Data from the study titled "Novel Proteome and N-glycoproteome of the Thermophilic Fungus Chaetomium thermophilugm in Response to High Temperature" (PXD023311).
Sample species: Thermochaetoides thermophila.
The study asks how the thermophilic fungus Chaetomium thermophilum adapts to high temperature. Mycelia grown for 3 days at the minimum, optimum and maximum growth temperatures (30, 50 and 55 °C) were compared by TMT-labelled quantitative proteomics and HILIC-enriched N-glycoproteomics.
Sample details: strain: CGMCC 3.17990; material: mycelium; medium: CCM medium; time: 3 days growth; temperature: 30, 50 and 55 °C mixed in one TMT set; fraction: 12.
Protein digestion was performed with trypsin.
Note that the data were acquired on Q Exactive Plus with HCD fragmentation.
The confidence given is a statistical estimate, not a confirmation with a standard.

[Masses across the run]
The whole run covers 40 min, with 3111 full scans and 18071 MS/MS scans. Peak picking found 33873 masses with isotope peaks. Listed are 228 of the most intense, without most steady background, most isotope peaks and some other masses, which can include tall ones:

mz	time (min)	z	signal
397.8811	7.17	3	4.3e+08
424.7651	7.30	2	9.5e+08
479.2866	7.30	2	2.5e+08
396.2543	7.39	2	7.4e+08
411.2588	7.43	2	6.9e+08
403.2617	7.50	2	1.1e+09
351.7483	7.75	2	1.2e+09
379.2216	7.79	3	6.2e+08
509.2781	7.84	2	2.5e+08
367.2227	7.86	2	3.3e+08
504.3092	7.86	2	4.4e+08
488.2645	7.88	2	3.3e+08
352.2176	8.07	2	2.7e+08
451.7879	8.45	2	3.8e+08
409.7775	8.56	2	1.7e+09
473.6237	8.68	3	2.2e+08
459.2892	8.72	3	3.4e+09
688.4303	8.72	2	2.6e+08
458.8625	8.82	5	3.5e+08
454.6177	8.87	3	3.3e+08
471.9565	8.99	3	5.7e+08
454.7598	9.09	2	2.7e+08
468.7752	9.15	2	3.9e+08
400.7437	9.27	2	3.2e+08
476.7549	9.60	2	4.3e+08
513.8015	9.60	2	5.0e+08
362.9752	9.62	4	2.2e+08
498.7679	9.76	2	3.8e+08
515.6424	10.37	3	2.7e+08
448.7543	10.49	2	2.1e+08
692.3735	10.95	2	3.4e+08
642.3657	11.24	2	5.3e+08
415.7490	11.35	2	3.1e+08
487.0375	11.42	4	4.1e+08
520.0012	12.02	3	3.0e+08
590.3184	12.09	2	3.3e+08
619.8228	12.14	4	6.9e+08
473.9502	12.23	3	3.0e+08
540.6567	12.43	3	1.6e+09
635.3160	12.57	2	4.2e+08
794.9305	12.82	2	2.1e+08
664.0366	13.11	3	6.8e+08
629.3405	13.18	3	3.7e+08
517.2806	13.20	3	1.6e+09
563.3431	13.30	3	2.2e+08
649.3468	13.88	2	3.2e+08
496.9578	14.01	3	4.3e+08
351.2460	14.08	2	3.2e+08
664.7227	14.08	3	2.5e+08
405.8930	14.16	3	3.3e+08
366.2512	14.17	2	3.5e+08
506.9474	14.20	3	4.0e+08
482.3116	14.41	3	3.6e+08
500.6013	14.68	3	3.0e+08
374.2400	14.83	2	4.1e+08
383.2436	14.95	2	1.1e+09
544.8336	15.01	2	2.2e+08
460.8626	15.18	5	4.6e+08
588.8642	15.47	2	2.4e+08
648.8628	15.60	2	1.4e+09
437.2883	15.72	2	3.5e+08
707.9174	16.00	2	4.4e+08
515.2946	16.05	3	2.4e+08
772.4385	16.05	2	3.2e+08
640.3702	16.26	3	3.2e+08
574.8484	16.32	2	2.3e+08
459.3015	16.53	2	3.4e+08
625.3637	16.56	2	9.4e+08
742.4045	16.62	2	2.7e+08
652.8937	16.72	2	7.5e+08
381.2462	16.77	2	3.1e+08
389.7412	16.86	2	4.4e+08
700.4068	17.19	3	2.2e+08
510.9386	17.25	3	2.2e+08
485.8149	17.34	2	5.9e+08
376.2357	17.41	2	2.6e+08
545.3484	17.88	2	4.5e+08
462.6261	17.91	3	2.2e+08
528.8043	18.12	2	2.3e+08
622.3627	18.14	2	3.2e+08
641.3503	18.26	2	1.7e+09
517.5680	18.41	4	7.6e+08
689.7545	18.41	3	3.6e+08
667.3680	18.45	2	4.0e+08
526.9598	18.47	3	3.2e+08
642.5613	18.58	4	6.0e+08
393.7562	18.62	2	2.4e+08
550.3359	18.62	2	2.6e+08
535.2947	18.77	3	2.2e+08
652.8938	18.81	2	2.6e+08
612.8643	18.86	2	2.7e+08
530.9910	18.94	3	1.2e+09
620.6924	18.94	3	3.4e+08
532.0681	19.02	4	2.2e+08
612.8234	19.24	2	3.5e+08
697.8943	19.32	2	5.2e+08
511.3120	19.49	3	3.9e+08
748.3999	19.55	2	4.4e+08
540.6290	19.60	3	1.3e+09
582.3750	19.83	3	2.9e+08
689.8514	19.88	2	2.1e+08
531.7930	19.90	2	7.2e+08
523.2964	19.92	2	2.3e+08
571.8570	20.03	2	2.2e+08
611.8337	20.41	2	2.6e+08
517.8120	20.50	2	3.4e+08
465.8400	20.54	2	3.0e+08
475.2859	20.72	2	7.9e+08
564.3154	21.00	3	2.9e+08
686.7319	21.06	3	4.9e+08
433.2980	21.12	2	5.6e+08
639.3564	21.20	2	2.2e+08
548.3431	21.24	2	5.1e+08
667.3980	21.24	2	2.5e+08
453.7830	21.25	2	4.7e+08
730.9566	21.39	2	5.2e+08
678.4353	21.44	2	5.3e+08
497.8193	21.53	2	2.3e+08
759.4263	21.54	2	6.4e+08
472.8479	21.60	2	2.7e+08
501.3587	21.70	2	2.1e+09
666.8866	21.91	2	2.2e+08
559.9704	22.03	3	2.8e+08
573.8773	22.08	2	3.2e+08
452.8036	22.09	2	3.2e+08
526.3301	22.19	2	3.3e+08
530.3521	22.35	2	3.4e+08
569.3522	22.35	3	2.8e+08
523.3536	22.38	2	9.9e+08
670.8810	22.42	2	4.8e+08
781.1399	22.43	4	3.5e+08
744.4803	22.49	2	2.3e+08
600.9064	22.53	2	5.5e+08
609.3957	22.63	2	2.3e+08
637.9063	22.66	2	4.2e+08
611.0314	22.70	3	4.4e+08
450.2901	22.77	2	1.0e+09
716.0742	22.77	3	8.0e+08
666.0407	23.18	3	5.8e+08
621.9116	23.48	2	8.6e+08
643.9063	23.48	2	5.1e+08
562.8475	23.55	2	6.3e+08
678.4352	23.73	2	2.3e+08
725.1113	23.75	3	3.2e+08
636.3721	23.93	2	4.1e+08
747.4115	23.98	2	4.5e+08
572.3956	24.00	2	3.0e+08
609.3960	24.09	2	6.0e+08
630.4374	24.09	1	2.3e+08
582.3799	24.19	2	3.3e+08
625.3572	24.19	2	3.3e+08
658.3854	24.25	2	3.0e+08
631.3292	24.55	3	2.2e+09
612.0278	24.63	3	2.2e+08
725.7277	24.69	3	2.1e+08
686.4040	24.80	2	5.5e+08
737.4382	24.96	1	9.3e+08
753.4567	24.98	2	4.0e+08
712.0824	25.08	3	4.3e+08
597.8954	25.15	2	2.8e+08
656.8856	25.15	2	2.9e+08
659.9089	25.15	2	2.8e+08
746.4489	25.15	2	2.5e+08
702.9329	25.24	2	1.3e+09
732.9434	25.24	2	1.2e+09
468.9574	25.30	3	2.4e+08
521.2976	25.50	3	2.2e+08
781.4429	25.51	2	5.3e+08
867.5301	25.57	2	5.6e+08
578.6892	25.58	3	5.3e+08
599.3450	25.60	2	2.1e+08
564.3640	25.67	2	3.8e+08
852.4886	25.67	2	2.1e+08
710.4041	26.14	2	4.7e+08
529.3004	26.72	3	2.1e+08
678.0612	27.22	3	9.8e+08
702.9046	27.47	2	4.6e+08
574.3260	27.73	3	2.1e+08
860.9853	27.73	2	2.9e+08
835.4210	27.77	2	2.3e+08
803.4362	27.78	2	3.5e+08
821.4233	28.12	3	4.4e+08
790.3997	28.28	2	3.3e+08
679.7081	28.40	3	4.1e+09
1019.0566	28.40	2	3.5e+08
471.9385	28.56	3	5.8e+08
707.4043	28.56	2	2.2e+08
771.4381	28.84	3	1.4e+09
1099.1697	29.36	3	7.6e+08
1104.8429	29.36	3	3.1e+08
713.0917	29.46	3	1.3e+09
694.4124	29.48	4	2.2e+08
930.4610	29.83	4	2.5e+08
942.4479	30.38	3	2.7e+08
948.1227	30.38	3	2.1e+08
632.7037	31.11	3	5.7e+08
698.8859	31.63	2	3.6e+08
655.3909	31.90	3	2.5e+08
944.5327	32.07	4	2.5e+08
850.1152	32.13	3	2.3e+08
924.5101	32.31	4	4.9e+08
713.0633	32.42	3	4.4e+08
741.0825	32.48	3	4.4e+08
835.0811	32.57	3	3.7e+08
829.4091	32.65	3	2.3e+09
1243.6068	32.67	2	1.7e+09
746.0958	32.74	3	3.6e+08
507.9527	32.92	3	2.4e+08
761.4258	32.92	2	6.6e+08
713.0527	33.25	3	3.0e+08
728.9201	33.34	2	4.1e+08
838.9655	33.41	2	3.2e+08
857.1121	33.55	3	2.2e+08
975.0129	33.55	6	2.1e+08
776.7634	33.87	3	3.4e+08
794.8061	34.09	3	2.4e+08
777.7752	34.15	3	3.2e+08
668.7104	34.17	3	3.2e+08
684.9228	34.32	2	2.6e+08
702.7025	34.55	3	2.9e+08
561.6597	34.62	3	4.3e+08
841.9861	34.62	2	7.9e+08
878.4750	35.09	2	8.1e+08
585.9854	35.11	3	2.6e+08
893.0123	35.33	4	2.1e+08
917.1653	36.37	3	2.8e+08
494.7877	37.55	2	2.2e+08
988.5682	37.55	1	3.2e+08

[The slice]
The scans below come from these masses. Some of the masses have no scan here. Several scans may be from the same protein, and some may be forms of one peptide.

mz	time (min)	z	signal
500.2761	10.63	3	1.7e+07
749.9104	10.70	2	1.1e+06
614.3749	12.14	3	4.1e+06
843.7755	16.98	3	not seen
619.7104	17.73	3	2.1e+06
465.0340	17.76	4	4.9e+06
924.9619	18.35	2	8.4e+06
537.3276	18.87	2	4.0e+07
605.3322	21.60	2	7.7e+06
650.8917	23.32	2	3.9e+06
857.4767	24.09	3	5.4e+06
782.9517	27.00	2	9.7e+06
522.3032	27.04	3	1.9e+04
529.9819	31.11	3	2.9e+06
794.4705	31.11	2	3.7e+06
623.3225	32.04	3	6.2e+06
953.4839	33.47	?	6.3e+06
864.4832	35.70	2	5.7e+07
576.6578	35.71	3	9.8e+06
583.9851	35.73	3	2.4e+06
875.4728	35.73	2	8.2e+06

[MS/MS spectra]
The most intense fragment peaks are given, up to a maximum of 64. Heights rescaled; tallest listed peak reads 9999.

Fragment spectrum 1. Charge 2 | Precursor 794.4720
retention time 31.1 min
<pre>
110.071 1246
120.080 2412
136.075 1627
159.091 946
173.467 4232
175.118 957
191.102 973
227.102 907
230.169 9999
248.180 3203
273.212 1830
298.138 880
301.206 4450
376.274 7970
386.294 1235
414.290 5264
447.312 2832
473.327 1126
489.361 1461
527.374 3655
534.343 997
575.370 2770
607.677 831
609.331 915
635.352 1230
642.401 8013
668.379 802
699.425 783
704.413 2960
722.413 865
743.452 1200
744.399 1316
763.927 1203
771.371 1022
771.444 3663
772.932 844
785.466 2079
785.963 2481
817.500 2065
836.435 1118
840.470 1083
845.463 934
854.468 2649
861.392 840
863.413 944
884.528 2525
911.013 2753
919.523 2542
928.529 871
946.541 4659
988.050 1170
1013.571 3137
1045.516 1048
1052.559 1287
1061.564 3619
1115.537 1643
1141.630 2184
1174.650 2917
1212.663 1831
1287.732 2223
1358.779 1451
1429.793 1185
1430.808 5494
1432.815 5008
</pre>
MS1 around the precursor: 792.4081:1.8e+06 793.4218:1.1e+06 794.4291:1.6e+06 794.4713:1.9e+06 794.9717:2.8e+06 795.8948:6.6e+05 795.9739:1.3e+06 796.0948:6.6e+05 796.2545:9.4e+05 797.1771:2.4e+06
Labelled peaks:
* 376.274 = y1 +K(tmt)
* 447.312 = y2 +A
* 575.370 = y3 +Q
* 704.413 = y4 +E
* 817.500 = y5 +L
* 946.541 = y6 +E
* 1061.564 = y7 +D
* 1174.650 = y8 +L
* 1287.732 = y9 +L
* 301.206 = b1 +(tmt)-A
* 414.290 = b2 +L
* 527.374 = b3 +L
* 642.401 = b4 +D
* 771.444 = b5 +E
* 884.528 = b6 +L
* 1013.571 = b7 +E
* 1141.630 = b8 +Q
* 1212.663 = b9 +A
* 928.529 = y6-18
* 273.212 = a1
* 386.294 = a2
* 743.452 = a5
* 785.466 = prec-18^2
* 785.963 = prec-17^2
* 230.169 = cleaved tag
Possible peptides:
1. (tmt)-ALLDELEQAK(tmt) (confident, 99%)
Protein: cysteine--tRNA ligase (CTHT_0064250, G0SEM2, Chaetomium thermophilum)

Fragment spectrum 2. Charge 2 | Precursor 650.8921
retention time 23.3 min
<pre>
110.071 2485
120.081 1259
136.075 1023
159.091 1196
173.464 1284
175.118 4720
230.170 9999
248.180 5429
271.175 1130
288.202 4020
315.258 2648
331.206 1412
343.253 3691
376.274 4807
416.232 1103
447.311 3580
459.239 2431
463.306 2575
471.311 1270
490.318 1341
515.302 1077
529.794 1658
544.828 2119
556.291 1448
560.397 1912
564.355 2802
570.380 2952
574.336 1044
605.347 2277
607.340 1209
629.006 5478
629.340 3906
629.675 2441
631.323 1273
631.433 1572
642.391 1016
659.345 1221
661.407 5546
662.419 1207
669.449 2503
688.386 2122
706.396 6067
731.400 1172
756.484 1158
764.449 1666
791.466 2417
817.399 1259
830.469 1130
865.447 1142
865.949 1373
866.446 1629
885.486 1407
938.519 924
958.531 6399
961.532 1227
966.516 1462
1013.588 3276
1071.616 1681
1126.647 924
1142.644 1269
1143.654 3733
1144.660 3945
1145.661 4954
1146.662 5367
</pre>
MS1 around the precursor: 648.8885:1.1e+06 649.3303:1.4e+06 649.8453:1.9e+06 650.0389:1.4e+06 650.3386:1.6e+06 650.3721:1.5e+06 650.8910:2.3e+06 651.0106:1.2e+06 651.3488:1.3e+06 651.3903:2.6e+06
Labelled peaks:
* 175.118 = y1 +R
* 288.202 = y2 +L
* 731.400 = y6
* 830.469 = y7 +V
* 958.531 = y9 +GA
* 343.253 = b1 +(tmt)-I
* 471.311 = b3 +GA
* 570.380 = b4 +V
* 669.449 = b5 +V
* 756.484 = b6 +S
* 1013.588 = b8 +QE
* 271.175 = y2-17
* 315.258 = a1
* 230.170 = cleaved tag
Possible peptides:
1. (tmt)-IGAVVSQELR (confident, 99%)
Protein: Iron-sulfur clusters transporter ATM1, mitochondrial (CTHT_0050000, G0SBE6, Chaetomium thermophilum)

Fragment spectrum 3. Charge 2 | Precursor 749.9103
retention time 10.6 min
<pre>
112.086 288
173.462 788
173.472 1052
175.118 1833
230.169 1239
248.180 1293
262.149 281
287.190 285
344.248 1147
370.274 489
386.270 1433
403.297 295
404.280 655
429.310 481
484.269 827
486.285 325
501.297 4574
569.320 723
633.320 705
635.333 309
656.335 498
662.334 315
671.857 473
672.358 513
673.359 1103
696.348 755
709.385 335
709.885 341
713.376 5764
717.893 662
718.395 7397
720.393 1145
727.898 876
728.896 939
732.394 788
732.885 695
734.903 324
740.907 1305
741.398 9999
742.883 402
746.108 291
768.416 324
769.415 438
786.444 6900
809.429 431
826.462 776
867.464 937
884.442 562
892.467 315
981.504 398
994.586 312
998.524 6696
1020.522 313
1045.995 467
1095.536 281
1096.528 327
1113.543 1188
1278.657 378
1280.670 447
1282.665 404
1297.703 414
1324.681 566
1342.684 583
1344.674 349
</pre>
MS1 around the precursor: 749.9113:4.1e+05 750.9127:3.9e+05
Labelled peaks:
* 175.118 = y1 +R
* 262.149 = y2 +S
* 673.359 = y6
* 786.444 = y7 +I
* 998.524 = y9 +PD
* 1113.543 = y10 +D
* 386.270 = b1 +(tmt)-R
* 501.297 = b2 +D
* 713.376 = b4 +PD
* 826.462 = b5 +I
* 656.335 = y6-17
* 769.415 = y7-17
* 884.442 = y8-17
* 981.504 = y9-17
* 1095.536 = y10-18
* 1096.528 = y10-17
* 484.269 = b2-17
* 696.348 = b4-17
* 809.429 = b5-17
* 740.907 = prec-18^2
* 741.398 = prec-17^2
* 112.086 = imm R-17
* 230.169 = cleaved tag
Possible peptides:
1. (tmt)-RDPDIPVNTSR (confident, 99%)
Protein: Protein transport protein SFT2 (CTHT_0009930, G0S0G4, Chaetomium thermophilum)

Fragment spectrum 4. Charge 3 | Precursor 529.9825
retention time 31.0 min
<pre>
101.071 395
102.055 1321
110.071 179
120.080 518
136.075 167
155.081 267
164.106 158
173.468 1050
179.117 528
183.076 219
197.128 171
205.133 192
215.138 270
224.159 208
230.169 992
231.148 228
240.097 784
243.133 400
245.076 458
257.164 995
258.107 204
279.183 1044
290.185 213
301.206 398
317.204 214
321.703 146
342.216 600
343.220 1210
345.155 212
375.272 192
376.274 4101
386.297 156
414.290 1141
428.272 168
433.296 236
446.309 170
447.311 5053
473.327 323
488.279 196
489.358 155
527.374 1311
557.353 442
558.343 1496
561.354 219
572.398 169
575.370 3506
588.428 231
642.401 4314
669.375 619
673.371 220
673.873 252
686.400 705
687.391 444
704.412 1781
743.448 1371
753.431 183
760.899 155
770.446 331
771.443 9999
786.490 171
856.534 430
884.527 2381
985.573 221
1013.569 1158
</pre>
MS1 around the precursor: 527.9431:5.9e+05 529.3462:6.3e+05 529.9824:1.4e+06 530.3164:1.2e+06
Same neutral mass as scan 1, in a different charge state and at about the same time. Shared peaks include that scan's b4, b5, b6, b7, y1, y2, y3 and y4.
Labelled peaks:
* 376.274 = y1 +K(tmt)
* 447.311 = y2 +A
* 224.159 = y2^2
* 575.370 = y3 +Q
* 704.412 = y4 +E
* 301.206 = b1 +(tmt)-A
* 414.290 = b2 +L
* 527.374 = b3 +L
* 642.401 = b4 +D
* 771.443 = b5 +E
* 884.527 = b6 +L
* 1013.569 = b7 +E
* 558.343 = y3-17
* 686.400 = y4-18
* 687.391 = y4-17
* 753.431 = b5-18
* 386.297 = a2
* 743.448 = a5
* 856.534 = a6
* 985.573 = a7
* 215.138 = int. EL-28
* 240.097 = int. EQ-18
* 243.133 = int. EL
* 245.076 = int. DE
* 258.107 = int. EQ
* 101.071 = imm Q
* 102.055 = imm E
* 230.169 = cleaved tag
Possible peptides:
1. (tmt)-ALLDELEQAK(tmt) (confident, 99%)
Protein: cysteine--tRNA ligase (CTHT_0064250, G0SEM2, Chaetomium thermophilum)

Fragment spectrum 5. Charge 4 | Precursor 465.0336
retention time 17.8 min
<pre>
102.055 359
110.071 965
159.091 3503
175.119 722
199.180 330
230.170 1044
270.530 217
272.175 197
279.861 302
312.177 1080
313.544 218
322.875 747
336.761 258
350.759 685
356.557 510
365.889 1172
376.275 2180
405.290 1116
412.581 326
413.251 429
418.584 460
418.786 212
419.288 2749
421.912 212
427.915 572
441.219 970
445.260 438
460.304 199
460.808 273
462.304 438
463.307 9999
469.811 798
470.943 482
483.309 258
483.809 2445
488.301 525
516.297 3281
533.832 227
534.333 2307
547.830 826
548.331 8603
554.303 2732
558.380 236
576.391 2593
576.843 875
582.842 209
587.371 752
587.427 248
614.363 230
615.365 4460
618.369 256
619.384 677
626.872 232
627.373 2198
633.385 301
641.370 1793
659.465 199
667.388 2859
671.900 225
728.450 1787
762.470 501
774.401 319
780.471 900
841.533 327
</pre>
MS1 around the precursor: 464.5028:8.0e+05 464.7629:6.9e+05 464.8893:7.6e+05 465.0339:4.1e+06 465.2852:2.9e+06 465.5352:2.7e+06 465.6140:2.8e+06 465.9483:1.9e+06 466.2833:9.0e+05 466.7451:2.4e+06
Labelled peaks:
* 376.275 = y1 +K(tmt)
* 463.307 = y2 +S
* 576.391 = y3 +L
* 762.470 = y4 +W
* 587.427 = b1 +(tmt)-K(tmt)
* 350.759 = b2^2 +L
* 419.288 = b3^2 +H
* 279.861 = b3^3
* 483.809 = b4^2 +E
* 322.875 = b4^3
* 548.331 = b5^2 +E
* 365.889 = b5^3
* 641.370 = b6^2 +W
* 427.915 = b6^3
* 558.380 = y3-18
* 102.055 = imm E
* 110.071 = imm H
* 159.091 = imm W
* 230.170 = cleaved tag
Possible peptides:
1. (tmt)-K(tmt)LHEEWLSK(tmt) (confident, 99%)
Protein: cysteine--tRNA ligase (CTHT_0064250, G0SEM2, Chaetomium thermophilum)

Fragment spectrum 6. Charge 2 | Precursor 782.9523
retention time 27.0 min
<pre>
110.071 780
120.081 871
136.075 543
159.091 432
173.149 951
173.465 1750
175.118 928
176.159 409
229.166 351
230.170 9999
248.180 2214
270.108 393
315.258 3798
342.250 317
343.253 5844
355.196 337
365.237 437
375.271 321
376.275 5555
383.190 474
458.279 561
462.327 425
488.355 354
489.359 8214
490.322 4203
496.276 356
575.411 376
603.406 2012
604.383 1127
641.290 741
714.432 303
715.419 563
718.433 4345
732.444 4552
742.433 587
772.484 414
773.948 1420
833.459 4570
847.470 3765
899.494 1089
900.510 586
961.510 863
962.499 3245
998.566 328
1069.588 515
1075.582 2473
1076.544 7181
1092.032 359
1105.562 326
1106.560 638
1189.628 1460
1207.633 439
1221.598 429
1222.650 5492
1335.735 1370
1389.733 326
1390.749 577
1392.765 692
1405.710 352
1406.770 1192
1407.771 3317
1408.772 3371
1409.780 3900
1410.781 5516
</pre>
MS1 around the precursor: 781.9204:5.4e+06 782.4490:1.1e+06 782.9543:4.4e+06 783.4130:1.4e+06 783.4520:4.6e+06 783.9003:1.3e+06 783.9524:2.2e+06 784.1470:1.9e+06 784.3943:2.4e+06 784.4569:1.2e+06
Labelled peaks:
* 376.275 = y1 +K(tmt)
* 489.359 = y2 +I
* 604.383 = y3 +D
* 732.444 = y4 +Q
* 847.470 = y5 +D
* 962.499 = y6 +D
* 1075.582 = y7 +I
* 1222.650 = y8 +F
* 343.253 = b1 +(tmt)-I
* 490.322 = b2 +F
* 603.406 = b3 +I
* 718.433 = b4 +D
* 833.459 = b5 +D
* 961.510 = b6 +Q
* 1076.544 = b7 +D
* 1189.628 = b8 +I
* 714.432 = y4-18
* 715.419 = y4-17
* 315.258 = a1
* 462.327 = a2
* 575.411 = a3
* 773.948 = prec-18^2
* 120.081 = imm F
* 230.170 = cleaved tag
Possible peptides:
1. (tmt)-IFIDDQDIK(tmt) (confident, 99%)
Protein: Iron-sulfur clusters transporter ATM1, mitochondrial (CTHT_0050000, G0SBE6, Chaetomium thermophilum)

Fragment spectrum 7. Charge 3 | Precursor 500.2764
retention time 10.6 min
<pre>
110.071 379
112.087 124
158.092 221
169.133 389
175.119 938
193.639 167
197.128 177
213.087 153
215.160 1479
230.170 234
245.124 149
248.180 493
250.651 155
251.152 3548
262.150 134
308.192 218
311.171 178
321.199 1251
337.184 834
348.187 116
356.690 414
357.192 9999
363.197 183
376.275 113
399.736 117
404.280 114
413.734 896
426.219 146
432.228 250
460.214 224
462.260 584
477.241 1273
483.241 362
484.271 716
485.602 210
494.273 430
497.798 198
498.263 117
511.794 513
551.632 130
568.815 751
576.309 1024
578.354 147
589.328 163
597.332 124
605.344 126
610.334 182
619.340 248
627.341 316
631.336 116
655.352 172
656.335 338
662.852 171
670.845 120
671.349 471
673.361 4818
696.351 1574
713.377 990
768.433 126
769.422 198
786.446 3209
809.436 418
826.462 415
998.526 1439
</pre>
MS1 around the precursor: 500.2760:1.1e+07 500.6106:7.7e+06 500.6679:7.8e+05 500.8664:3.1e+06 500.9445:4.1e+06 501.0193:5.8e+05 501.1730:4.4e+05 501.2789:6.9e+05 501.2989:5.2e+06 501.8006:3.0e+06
Same neutral mass as scan 3, in a different charge state and at about the same time. Shared peaks include that scan's b4, b5, y1, y2, y6, y7 and y9.
Labelled peaks:
* 175.119 = y1 +R
* 262.150 = y2 +S
* 363.197 = y3 +T
* 477.241 = y4 +N
* 576.309 = y5 +V
* 673.361 = y6 +P
* 337.184 = y6^2
* 786.446 = y7 +I
* 998.526 = y9 +PD
* 193.639 = b1^2 +(tmt)-R
* 251.152 = b2^2 +D
* 713.377 = b4 +PD
* 357.192 = b4^2
* 826.462 = b5 +I
* 413.734 = b5^2
* 462.260 = b6^2 +P
* 511.794 = b7^2 +V
* 568.815 = b8^2 +N
* 619.340 = b9^2 +T
* 662.852 = b10^2 +S
* 158.092 = y1-17
* 245.124 = y2-17
* 460.214 = y4-17
* 655.352 = y6-18
* 656.335 = y6-17
* 768.433 = y7-18
* 769.422 = y7-17
* 484.271 = b2-17
* 696.351 = b4-17
* 348.187 = b4-18^2
* 809.436 = b5-17
* 610.334 = b9-18^2
* 494.273 = prec-18^3
* 169.133 = int. PV-28
* 197.128 = int. PV
* 213.087 = int. DP
* 311.171 = int. PVN
* 112.087 = imm R-17
* 230.170 = cleaved tag
Possible peptides:
1. (tmt)-RDPDIPVNTSR (confident, 99%)
Protein: Protein transport protein SFT2 (CTHT_0009930, G0S0G4, Chaetomium thermophilum)

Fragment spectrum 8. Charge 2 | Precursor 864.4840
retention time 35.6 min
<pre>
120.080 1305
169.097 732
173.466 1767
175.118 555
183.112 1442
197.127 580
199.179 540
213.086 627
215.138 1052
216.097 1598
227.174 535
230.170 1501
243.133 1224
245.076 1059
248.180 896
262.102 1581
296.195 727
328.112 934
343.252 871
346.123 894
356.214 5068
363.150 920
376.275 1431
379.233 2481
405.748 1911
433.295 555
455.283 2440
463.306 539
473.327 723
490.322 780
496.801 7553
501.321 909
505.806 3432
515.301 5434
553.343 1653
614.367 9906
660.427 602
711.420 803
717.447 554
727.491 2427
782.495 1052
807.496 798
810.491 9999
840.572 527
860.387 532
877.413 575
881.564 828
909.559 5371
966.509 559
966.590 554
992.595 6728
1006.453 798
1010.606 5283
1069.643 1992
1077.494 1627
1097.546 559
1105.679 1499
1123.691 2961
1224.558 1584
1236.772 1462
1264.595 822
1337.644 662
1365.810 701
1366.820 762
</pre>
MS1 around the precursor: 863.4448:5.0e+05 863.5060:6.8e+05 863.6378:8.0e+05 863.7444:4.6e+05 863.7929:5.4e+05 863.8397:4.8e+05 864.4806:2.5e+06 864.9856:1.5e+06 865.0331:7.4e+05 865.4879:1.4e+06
Labelled peaks:
* 262.102 = y2 +NE
* 363.150 = y3 +T
* 343.252 = b1 +(tmt)-L
* 515.301 = b3 +GD
* 614.367 = b4 +V
* 711.420 = b5 +P
* 810.491 = b6 +V
* 909.559 = b7 +V
* 1010.606 = b8 +T
* 1123.691 = b9 +L
* 1236.772 = b10 +L
* 1365.810 = b11 +E
* 245.076 = y2-17
* 346.123 = y3-17
* 992.595 = b8-18
* 1105.679 = b9-18
* 782.495 = a6
* 881.564 = a7
* 197.127 = int. VP
* 199.179 = int. LL-28
* 215.138 = int. TL
* 216.097 = int. TN
* 227.174 = int. LL
* 243.133 = int. LE
* 296.195 = int. VPV
* 356.214 = int. LLE
* 230.170 = cleaved tag
* 1366.820 = b11 13C
Possible peptides:
1. (tmt)-LGDVPVVTLLETNE (confident, 99%)
Protein: adenine phosphoribosyltransferase (CTHT_0058720, G0SCX6, Chaetomium thermophilum)

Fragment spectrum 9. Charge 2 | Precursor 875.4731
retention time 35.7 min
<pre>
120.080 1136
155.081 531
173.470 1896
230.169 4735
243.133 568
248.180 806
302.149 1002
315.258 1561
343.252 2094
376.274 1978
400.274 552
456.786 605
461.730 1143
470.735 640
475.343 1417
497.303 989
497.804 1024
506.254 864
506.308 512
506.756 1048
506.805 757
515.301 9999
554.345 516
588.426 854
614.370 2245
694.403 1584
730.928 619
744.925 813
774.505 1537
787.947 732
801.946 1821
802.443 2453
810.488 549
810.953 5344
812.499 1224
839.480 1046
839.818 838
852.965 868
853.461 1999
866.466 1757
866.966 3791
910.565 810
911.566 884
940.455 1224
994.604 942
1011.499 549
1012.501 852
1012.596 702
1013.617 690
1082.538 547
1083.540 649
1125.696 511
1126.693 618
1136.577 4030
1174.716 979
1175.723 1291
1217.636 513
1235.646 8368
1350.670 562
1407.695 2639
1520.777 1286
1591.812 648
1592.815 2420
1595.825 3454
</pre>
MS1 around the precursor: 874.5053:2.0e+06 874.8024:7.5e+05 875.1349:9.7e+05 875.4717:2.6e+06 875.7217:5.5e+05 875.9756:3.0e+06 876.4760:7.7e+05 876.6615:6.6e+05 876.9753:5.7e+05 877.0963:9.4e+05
Labelled peaks:
* 940.455 = y8
* 1136.577 = y10 +PV
* 1235.646 = y11 +V
* 1350.670 = y12 +D
* 1407.695 = y13 +G
* 343.252 = b1 +(tmt)-L
* 400.274 = b2 +G
* 515.301 = b3 +D
* 614.370 = b4 +V
* 810.488 = b6 +PV
* 1217.636 = y11-18
* 315.258 = a1
* 866.466 = prec-18^2
* 866.966 = prec-17^2
* 230.169 = cleaved tag
Possible peptides:
1. (tmt)-LGDVPVVTLLETNE with a sodium ion in place of a proton (+21.982 Da) (unlocalised) (possible, 40%)
2. other (possible, 60%)
Protein: adenine phosphoribosyltransferase (CTHT_0058720, G0SCX6, Chaetomium thermophilum), if the peptide is right

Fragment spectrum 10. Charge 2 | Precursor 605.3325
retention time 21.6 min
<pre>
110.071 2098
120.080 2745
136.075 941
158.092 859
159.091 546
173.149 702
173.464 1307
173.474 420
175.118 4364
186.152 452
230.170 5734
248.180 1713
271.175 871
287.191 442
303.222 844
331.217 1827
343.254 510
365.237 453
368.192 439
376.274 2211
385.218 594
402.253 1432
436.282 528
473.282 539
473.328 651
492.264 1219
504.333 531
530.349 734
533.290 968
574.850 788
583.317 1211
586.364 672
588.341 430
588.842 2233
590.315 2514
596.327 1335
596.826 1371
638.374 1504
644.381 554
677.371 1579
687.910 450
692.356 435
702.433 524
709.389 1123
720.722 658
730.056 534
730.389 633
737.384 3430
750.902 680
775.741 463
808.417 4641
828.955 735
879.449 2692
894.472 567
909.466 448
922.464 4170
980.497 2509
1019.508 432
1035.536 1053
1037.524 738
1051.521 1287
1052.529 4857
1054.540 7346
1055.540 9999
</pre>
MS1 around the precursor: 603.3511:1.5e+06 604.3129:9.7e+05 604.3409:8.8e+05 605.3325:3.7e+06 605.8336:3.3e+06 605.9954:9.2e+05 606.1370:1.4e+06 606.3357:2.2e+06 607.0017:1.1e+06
Labelled peaks:
* 175.118 = y1 +R
* 473.282 = y4 +ANL
* 677.371 = y6 +GF
* 879.449 = y8 +AM
* 331.217 = b1 +(tmt)-T
* 402.253 = b2 +A
* 533.290 = b3 +M
* 590.315 = b4 +G
* 737.384 = b5 +F
* 808.417 = b6 +A
* 922.464 = b7 +N
* 1035.536 = b8 +L
* 158.092 = y1-17
* 271.175 = y2-17
* 385.218 = y3-17
* 303.222 = a1
* 709.389 = a5
* 894.472 = a7
* 596.327 = prec-18^2
* 120.080 = imm F
* 230.170 = cleaved tag
* 596.826 = prec-18^2 13C
Possible peptides:
1. (tmt)-TAMGFANLR (confident, 99%)
Protein: Methylenetetrahydrofolate reductase-like protein (CTHT_0065570, G0SG99, Chaetomium thermophilum)

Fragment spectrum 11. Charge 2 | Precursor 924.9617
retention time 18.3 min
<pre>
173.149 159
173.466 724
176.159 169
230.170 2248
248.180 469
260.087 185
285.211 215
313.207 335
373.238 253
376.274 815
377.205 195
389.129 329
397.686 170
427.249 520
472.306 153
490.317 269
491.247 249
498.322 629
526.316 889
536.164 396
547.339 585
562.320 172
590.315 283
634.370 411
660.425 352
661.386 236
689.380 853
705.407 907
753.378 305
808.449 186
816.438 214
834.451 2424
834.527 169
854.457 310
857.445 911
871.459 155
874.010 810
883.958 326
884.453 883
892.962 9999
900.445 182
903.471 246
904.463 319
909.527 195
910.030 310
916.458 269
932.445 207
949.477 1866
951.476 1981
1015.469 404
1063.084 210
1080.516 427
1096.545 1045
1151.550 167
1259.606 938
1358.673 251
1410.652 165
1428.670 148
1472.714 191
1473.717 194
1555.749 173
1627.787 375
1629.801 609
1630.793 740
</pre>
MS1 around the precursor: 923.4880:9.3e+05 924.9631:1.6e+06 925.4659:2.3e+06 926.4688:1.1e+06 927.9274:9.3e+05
Labelled peaks: -
Possible peptides: unassigned

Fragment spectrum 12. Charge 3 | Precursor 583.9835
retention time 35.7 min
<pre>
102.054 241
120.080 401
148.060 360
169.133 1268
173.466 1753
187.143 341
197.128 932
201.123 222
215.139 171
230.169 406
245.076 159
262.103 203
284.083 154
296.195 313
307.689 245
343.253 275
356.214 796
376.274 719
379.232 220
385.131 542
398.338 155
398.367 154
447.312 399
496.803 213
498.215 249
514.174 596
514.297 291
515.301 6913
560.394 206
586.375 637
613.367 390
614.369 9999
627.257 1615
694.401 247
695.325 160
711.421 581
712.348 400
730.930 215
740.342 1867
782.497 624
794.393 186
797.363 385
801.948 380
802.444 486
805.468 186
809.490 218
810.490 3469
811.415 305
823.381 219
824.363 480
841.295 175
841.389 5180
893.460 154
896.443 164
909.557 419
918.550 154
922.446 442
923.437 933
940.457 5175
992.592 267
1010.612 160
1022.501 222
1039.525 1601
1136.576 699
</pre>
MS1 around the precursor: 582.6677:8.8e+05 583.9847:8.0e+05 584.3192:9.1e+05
Against scan 8, the neutral mass is about 21.98 Da heavier. The peaks in common include that scan's b1, b3, b4, b5, b6, b7, b8 and y2.
Labelled peaks:
* 148.060 = y1 +E
* 262.103 = y2 +N
* 514.174 = y4 +E(na)T
* 627.257 = y5 +L
* 740.342 = y6 +L
* 841.389 = y7 +T
* 940.457 = y8 +V
* 1039.525 = y9 +V
* 1136.576 = y10 +P
* 343.253 = b1 +(tmt)-L
* 515.301 = b3 +GD
* 614.369 = b4 +V
* 711.421 = b5 +P
* 810.490 = b6 +V
* 909.557 = b7 +V
* 1010.612 = b8 +T
* 245.076 = y2-17
* 823.381 = y7-18
* 824.363 = y7-17
* 922.446 = y8-18
* 923.437 = y8-17
* 1022.501 = y9-17
* 992.592 = b8-18
* 586.375 = a4
* 782.497 = a6
* 169.133 = int. VP-28
* 187.143 = int. TL-28
* 197.128 = int. VP
* 201.123 = int. VT
* 215.139 = int. TL
* 296.195 = int. VPV
* 102.054 = imm E
* 230.169 = cleaved tag
Possible peptides:
1. (tmt)-LGDVPVVTLLETNE, carrying a sodium ion in place of a proton (+21.982 Da) at an undetermined site (probable, 90%)
Protein: adenine phosphoribosyltransferase (CTHT_0058720, G0SCX6, Chaetomium thermophilum)

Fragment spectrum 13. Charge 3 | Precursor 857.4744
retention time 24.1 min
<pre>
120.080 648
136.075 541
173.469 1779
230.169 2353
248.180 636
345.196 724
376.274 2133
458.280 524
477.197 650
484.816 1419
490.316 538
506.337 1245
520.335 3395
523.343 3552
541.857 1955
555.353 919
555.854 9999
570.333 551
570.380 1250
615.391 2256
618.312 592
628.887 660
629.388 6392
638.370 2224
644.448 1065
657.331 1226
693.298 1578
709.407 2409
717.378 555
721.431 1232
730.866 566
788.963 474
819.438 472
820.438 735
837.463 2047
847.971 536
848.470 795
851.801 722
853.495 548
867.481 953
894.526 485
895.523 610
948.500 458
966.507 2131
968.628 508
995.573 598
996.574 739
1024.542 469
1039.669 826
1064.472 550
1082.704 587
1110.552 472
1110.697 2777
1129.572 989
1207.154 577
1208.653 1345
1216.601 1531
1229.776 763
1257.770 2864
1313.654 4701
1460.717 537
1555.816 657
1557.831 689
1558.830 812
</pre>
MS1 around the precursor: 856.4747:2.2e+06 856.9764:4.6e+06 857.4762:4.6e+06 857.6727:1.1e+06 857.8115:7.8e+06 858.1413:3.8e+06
Labelled peaks:
* 376.274 = y1 +K(tmt)
* 523.343 = y2 +F
* 638.370 = y3 +D
* 709.407 = y4 +A
* 837.463 = y5 +Q
* 966.507 = y6 +E
* 1129.572 = y7 +Y
* 1216.601 = y8 +S
* 1313.654 = y9 +P
* 657.331 = y9^2
* 1460.717 = y10 +F
* 730.866 = y10^2
* 644.448 = b2 +(tmt)-GK(tmt)
* 968.628 = b5 +PLN
* 484.816 = b5^2
* 1039.669 = b6 +A
* 520.335 = b6^2
* 1110.697 = b7 +A
* 555.854 = b7^2
* 1257.770 = b8 +F
* 629.388 = b8^2
* 721.431 = b10^2 +PS
* 867.481 = b12^2 +YE
* 1024.542 = b15^2 +QAD
* 820.438 = y5-17
* 948.500 = y6-18
* 1082.704 = a7
* 1229.776 = a8
* 851.801 = prec-17^3
* 477.197 = int. PSYE
* 120.080 = imm F
* 136.075 = imm Y
* 230.169 = cleaved tag
Possible peptides:
1. (tmt)-GK(tmt)PLNAAFPSYEQADFK(tmt) (confident, 99%)
Protein: Uncharacterized protein (CTHT_0001020, G0RYY5, Chaetomium thermophilum)

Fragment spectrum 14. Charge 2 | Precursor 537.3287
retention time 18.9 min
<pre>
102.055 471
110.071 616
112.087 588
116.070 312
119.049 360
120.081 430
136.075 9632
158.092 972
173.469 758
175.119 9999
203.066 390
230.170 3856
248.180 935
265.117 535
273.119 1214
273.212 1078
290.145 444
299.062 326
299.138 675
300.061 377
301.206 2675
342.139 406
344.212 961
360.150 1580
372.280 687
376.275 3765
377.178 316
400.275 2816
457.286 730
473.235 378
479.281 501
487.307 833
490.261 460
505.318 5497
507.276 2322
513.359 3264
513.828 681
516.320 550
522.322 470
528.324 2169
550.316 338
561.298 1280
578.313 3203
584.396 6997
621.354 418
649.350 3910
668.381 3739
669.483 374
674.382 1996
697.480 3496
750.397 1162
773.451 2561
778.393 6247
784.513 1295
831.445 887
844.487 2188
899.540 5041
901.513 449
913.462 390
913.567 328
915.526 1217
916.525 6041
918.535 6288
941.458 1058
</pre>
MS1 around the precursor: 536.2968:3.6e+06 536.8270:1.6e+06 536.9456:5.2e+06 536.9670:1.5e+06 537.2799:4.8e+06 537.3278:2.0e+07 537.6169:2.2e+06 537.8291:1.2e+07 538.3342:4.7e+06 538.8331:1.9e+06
Labelled peaks:
* 175.119 = y1 +R
* 290.145 = y2 +D
* 377.178 = y3 +S
* 490.261 = y4 +L
* 561.298 = y5 +A
* 674.382 = y6 +L
* 773.451 = y7 +V
* 301.206 = b1 +(tmt)-A
* 400.275 = b2 +V
* 513.359 = b3 +L
* 584.396 = b4 +A
* 697.480 = b5 +L
* 784.513 = b6 +S
* 899.540 = b7 +D
* 158.092 = y1-17
* 273.119 = y2-17
* 360.150 = y3-17
* 473.235 = y4-17
* 273.212 = a1
* 372.280 = a2
* 669.483 = a5
* 528.324 = prec-18^2
* 203.066 = int. SD
* 112.087 = imm R-17
* 230.170 = cleaved tag
Possible peptides:
1. (tmt)-AVLALSDR (confident, 99%)
Protein: cysteine--tRNA ligase (CTHT_0064250, G0SEM2, Chaetomium thermophilum)

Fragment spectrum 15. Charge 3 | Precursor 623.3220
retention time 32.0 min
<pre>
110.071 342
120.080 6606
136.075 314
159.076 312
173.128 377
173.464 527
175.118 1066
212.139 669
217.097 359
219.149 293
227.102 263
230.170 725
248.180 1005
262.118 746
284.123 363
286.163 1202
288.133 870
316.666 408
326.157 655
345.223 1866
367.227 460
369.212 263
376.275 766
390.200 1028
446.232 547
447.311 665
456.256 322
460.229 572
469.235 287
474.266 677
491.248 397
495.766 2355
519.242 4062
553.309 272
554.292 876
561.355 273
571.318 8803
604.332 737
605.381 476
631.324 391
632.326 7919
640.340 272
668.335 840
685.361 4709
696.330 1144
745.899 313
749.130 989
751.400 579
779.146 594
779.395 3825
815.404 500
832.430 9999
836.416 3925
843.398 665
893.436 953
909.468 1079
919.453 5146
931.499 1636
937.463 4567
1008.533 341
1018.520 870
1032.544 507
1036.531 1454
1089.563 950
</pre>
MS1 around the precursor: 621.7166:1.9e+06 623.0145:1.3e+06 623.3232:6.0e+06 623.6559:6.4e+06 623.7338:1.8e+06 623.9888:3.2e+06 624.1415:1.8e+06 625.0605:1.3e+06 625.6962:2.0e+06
Labelled peaks:
* 175.118 = y1 +R
* 345.223 = y3 +GI
* 474.266 = y4 +E
* 571.318 = y5 +P
* 286.163 = y5^2
* 685.361 = y6 +N
* 832.430 = y7 +F
* 931.499 = y8 +V
* 1032.544 = y9 +T
* 1089.563 = y10 +G
* 390.200 = b1 +(tmt)-C(cam)
* 519.242 = b2 +E
* 632.326 = b3 +L
* 779.395 = b4 +F
* 836.416 = b5 +G
* 937.463 = b6 +T
* 1036.531 = b7 +V
* 456.256 = y4-18
* 553.309 = y5-18
* 554.292 = y5-17
* 668.335 = y6-17
* 815.404 = y7-17
* 919.453 = b6-18
* 1018.520 = b7-18
* 491.248 = a2
* 604.332 = a3
* 751.400 = a4
* 909.468 = a6
* 1008.533 = a7
* 159.076 = int. GT
* 227.102 = int. PE
* 262.118 = int. FN
* 284.123 = int. PEG
* 120.080 = imm F
* 230.170 = cleaved tag
Possible peptides:
1. (tmt)-C(cam)ELFGTVFNPEGIR (confident, 99%)
Protein: Small ribosomal subunit protein mS33 (CTHT_0006000, G0RYA5, Chaetomium thermophilum)

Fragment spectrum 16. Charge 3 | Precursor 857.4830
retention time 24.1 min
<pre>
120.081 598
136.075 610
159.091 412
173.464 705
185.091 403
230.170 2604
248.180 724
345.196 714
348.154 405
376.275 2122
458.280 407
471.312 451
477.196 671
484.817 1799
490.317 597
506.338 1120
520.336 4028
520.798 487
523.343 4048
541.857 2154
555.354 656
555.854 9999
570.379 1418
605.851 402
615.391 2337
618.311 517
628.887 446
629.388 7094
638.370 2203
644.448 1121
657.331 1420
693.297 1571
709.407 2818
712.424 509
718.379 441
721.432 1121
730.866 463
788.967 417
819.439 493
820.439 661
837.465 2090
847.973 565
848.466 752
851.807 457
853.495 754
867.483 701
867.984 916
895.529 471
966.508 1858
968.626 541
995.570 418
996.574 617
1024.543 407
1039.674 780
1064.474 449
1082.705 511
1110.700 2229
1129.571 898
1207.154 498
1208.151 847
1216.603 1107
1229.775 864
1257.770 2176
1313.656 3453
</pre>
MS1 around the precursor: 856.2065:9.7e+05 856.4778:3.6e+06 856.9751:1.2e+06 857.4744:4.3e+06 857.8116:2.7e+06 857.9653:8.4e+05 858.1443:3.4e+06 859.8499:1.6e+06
Same precursor as scan 13 and at about the same time. Recurring here: that scan's y4, y5, y6, y7, y8, y9, y9^2 and y10^2.
Labelled peaks:
* 376.275 = y1 +K(tmt)
* 523.343 = y2 +F
* 638.370 = y3 +D
* 709.407 = y4 +A
* 837.465 = y5 +Q
* 966.508 = y6 +E
* 1129.571 = y7 +Y
* 1216.603 = y8 +S
* 1313.656 = y9 +P
* 657.331 = y9^2
* 730.866 = y10^2 +F
* 644.448 = b2 +(tmt)-GK(tmt)
* 968.626 = b5 +PLN
* 484.817 = b5^2
* 520.336 = b6^2 +A
* 1110.700 = b7 +A
* 555.854 = b7^2
* 1257.770 = b8 +F
* 629.388 = b8^2
* 721.432 = b10^2 +PS
* 867.483 = b12^2 +YE
* 1024.543 = b15^2 +QAD
* 820.439 = y5-17
* 712.424 = b10-18^2
* 1082.705 = a7
* 1229.775 = a8
* 851.807 = prec-17^3
* 185.091 = int. PS
* 348.154 = int. PSY
* 477.196 = int. PSYE
* 120.081 = imm F
* 136.075 = imm Y
* 230.170 = cleaved tag
* 867.984 = b12^2 13C
Possible peptides:
1. (tmt)-GK(tmt)PLNAAFPSYEQADFK(tmt) (probable, 90%)
Protein: Uncharacterized protein (CTHT_0001020, G0RYY5, Chaetomium thermophilum)

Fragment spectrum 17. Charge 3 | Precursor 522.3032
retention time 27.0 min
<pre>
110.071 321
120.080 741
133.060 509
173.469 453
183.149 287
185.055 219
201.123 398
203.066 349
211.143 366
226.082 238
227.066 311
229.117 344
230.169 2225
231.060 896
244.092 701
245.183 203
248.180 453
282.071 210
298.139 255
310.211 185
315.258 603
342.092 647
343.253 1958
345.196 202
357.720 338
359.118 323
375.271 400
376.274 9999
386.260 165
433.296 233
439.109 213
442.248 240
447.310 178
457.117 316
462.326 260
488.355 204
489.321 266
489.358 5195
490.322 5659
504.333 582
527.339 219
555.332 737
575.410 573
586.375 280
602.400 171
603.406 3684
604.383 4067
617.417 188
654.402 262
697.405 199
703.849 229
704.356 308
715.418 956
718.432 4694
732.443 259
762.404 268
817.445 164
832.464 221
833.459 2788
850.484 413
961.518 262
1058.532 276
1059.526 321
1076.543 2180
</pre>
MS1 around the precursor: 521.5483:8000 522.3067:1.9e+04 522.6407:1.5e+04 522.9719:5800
The same neutral mass as scan 6, at another charge and at about the same time. Recurring here: that scan's b4, b5, b6, b7, y1, y2, y3 and y4.
Labelled peaks:
* 376.274 = y1 +K(tmt)
* 489.358 = y2 +I
* 245.183 = y2^2
* 604.383 = y3 +D
* 732.443 = y4 +Q
* 343.253 = b1 +(tmt)-I
* 490.322 = b2 +F
* 603.406 = b3 +I
* 718.432 = b4 +D
* 833.459 = b5 +D
* 961.518 = b6 +Q
* 1076.543 = b7 +D
* 586.375 = y3-18
* 715.418 = y4-17
* 357.720 = y4-18^2
* 1058.532 = b7-18
* 1059.526 = b7-17
* 315.258 = a1
* 462.326 = a2
* 575.410 = a3
* 201.123 = int. ID-28
* 203.066 = int. DD-28
* 229.117 = int. ID
* 231.060 = int. DD
* 244.092 = int. DQ
* 359.118 = int. DDQ
* 120.080 = imm F
* 230.169 = cleaved tag
Possible peptides:
1. (tmt)-IFIDDQDIK(tmt) (confident, 99%)
Protein: Iron-sulfur clusters transporter ATM1, mitochondrial (CTHT_0050000, G0SBE6, Chaetomium thermophilum)

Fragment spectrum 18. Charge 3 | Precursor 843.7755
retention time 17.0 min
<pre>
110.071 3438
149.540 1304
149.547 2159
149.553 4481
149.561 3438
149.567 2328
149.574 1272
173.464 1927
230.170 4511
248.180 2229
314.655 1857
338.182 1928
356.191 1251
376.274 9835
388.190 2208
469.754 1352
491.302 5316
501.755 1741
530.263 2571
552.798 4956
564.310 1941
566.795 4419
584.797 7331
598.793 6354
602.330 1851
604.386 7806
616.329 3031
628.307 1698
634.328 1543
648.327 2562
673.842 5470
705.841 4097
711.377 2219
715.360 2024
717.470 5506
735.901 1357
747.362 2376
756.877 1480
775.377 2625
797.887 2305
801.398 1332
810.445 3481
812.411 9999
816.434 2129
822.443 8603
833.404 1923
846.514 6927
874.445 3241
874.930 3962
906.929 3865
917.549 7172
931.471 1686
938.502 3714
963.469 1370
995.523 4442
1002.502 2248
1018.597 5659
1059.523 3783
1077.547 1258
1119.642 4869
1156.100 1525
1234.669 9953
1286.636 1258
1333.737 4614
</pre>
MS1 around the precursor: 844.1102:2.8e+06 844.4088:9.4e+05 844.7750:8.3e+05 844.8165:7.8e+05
Labelled peaks:
* 376.274 = y1 +K(tmt)
* 491.302 = y2 +D
* 604.386 = y3 +I
* 717.470 = y4 +I
* 846.514 = y5 +E
* 917.549 = y6 +A
* 1018.597 = y7 +T
* 1119.642 = y8 +T
* 1234.669 = y9 +D
* 1333.737 = y10 +V
* 735.901 = y11^2 +H
* 628.307 = b4
* 314.655 = b4^2
* 775.377 = b5 +F
* 388.190 = b5^2
* 874.445 = b6 +V
* 1002.502 = b7 +Q
* 501.755 = b7^2
* 1059.523 = b8 +G
* 530.263 = b8^2
* 598.793 = b9^2 +H
* 648.327 = b10^2 +V
* 705.841 = b11^2 +D
* 906.929 = b15^2
* 963.469 = b16^2 +I
* 564.310 = b4-64
* 711.377 = b5-64
* 810.445 = b6-64
* 938.502 = b7-64
* 995.523 = b8-64
* 747.362 = b12-18^2
* 797.887 = b13-18^2
* 833.404 = b14-18^2
* 822.443 = prec-64^3
* 110.071 = imm H
* 230.170 = cleaved tag
Possible peptides:
1. (tmt)-M(ox)GGHFVQGHVDTTAEIIDK(tmt) (confident, 99%)
Protein: Riboflavin synthase (CTHT_0052740, G0SDR7, Chaetomium thermophilum)

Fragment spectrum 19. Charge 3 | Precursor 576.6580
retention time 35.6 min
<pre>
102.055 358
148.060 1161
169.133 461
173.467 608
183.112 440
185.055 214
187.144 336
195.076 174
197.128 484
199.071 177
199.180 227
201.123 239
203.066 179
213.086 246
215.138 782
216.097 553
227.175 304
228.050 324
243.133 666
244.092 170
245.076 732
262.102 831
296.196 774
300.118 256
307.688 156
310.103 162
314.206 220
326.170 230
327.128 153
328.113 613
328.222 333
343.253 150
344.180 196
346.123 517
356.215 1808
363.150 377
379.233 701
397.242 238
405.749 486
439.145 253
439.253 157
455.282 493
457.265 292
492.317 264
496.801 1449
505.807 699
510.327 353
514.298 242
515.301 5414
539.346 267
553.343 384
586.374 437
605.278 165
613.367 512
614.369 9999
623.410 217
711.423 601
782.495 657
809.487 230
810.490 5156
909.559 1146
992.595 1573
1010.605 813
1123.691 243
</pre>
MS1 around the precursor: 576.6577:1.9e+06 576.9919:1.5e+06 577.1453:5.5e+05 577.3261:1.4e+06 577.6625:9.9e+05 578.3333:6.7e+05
Same neutral mass as scan 8, at another charge and at about the same time. Recurring here: that scan's b4, b5, b6, b7, b8, b9, y2 and y3.
Labelled peaks:
* 148.060 = y1 +E
* 262.102 = y2 +N
* 363.150 = y3 +T
* 605.278 = y5 +LE
* 343.253 = b1 +(tmt)-L
* 515.301 = b3 +GD
* 614.369 = b4 +V
* 711.423 = b5 +P
* 810.490 = b6 +V
* 909.559 = b7 +V
* 1010.605 = b8 +T
* 1123.691 = b9 +L
* 244.092 = y2-18
* 245.076 = y2-17
* 346.123 = y3-17
* 992.595 = b8-18
* 586.374 = a4
* 782.495 = a6
* 169.133 = int. VP-28
* 183.112 = int. VT-18
* 187.144 = int. TL-28
* 197.128 = int. VP
* 199.180 = int. LL-28
* 201.123 = int. VT
* 215.138 = int. TL
* 216.097 = int. TN
* 227.175 = int. LL
* 243.133 = int. LE
* 296.196 = int. VPV
* 314.206 = int. VTL
* 326.170 = int. LET-18
* 328.222 = int. TLL
* 344.180 = int. LET
* 356.215 = int. LLE
* 397.242 = int. PVVT
* 457.265 = int. TLLE
* 510.327 = int. PVVTL
* 623.410 = int. PVVTLL
* 102.055 = imm E
Possible peptides:
1. (tmt)-LGDVPVVTLLETNE (confident, 99%)
Protein: adenine phosphoribosyltransferase (CTHT_0058720, G0SCX6, Chaetomium thermophilum)

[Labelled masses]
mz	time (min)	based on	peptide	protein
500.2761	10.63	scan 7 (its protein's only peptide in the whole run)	(tmt)-RDPDIPVNTSR	Protein transport protein SFT2 (G0S0G4) (rests on one peptide)
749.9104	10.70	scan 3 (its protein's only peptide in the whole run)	(tmt)-RDPDIPVNTSR	Protein transport protein SFT2 (G0S0G4) (rests on one peptide)
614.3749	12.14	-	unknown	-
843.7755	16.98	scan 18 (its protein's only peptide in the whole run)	(tmt)-M(ox)GGHFVQGHVDTTAEIIDK(tmt)	Riboflavin synthase (G0SDR7) (rests on one peptide)
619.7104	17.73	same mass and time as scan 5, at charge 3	(tmt)-K(tmt)LHEEWLSK(tmt)	cysteine--tRNA ligase (G0SEM2)
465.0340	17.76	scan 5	(tmt)-K(tmt)LHEEWLSK(tmt)	cysteine--tRNA ligase (G0SEM2)
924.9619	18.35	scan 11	unknown	-
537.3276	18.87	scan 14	(tmt)-AVLALSDR	cysteine--tRNA ligase (G0SEM2)
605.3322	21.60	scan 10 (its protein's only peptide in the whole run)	(tmt)-TAMGFANLR	Methylenetetrahydrofolate reductase-like protein (G0SG99) (rests on one peptide)
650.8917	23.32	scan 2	(tmt)-IGAVVSQELR	Iron-sulfur clusters transporter ATM1, mitochondrial (G0SBE6)
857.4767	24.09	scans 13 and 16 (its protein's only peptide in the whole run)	(tmt)-GK(tmt)PLNAAFPSYEQADFK(tmt)	Uncharacterized protein (G0RYY5) (rests on one peptide)
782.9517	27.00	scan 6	(tmt)-IFIDDQDIK(tmt)	Iron-sulfur clusters transporter ATM1, mitochondrial (G0SBE6)
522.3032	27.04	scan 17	(tmt)-IFIDDQDIK(tmt)	Iron-sulfur clusters transporter ATM1, mitochondrial (G0SBE6)
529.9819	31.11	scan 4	(tmt)-ALLDELEQAK(tmt)	cysteine--tRNA ligase (G0SEM2)
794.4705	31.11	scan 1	(tmt)-ALLDELEQAK(tmt)	cysteine--tRNA ligase (G0SEM2)
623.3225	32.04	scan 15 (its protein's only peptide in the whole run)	(tmt)-C(cam)ELFGTVFNPEGIR	Small ribosomal subunit protein mS33 (G0RYA5) (rests on one peptide)
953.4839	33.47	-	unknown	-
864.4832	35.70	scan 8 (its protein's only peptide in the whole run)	(tmt)-LGDVPVVTLLETNE	adenine phosphoribosyltransferase (G0SCX6) (rests on one peptide)
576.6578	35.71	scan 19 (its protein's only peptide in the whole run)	(tmt)-LGDVPVVTLLETNE	adenine phosphoribosyltransferase (G0SCX6) (rests on one peptide)
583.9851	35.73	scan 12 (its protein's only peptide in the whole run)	(tmt)-LGDVPVVTLLETNE plus a sodium ion in place of a proton (+21.982 Da), site not determined	adenine phosphoribosyltransferase (G0SCX6) (rests on one peptide)
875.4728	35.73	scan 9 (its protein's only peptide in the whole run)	(tmt)-LGDVPVVTLLETNE + a sodium ion in place of a proton (+21.982 Da) (site open) (only a guess)	adenine phosphoribosyltransferase (G0SCX6), if the peptide is right (rests on one peptide)

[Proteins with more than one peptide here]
- Scans 1, 4, 5 and 14: 3 peptides of cysteine--tRNA ligase (CTHT_0064250, G0SEM2, Chaetomium thermophilum). These scans cover residues 594-603, 772-779 and 895-903 of its 907 residues.
- Scans 2, 6 and 17: 2 peptides of Iron-sulfur clusters transporter ATM1, mitochondrial (CTHT_0050000, G0SBE6, Chaetomium thermophilum). These scans cover residues 171-180 and 498-506 of its 700 residues.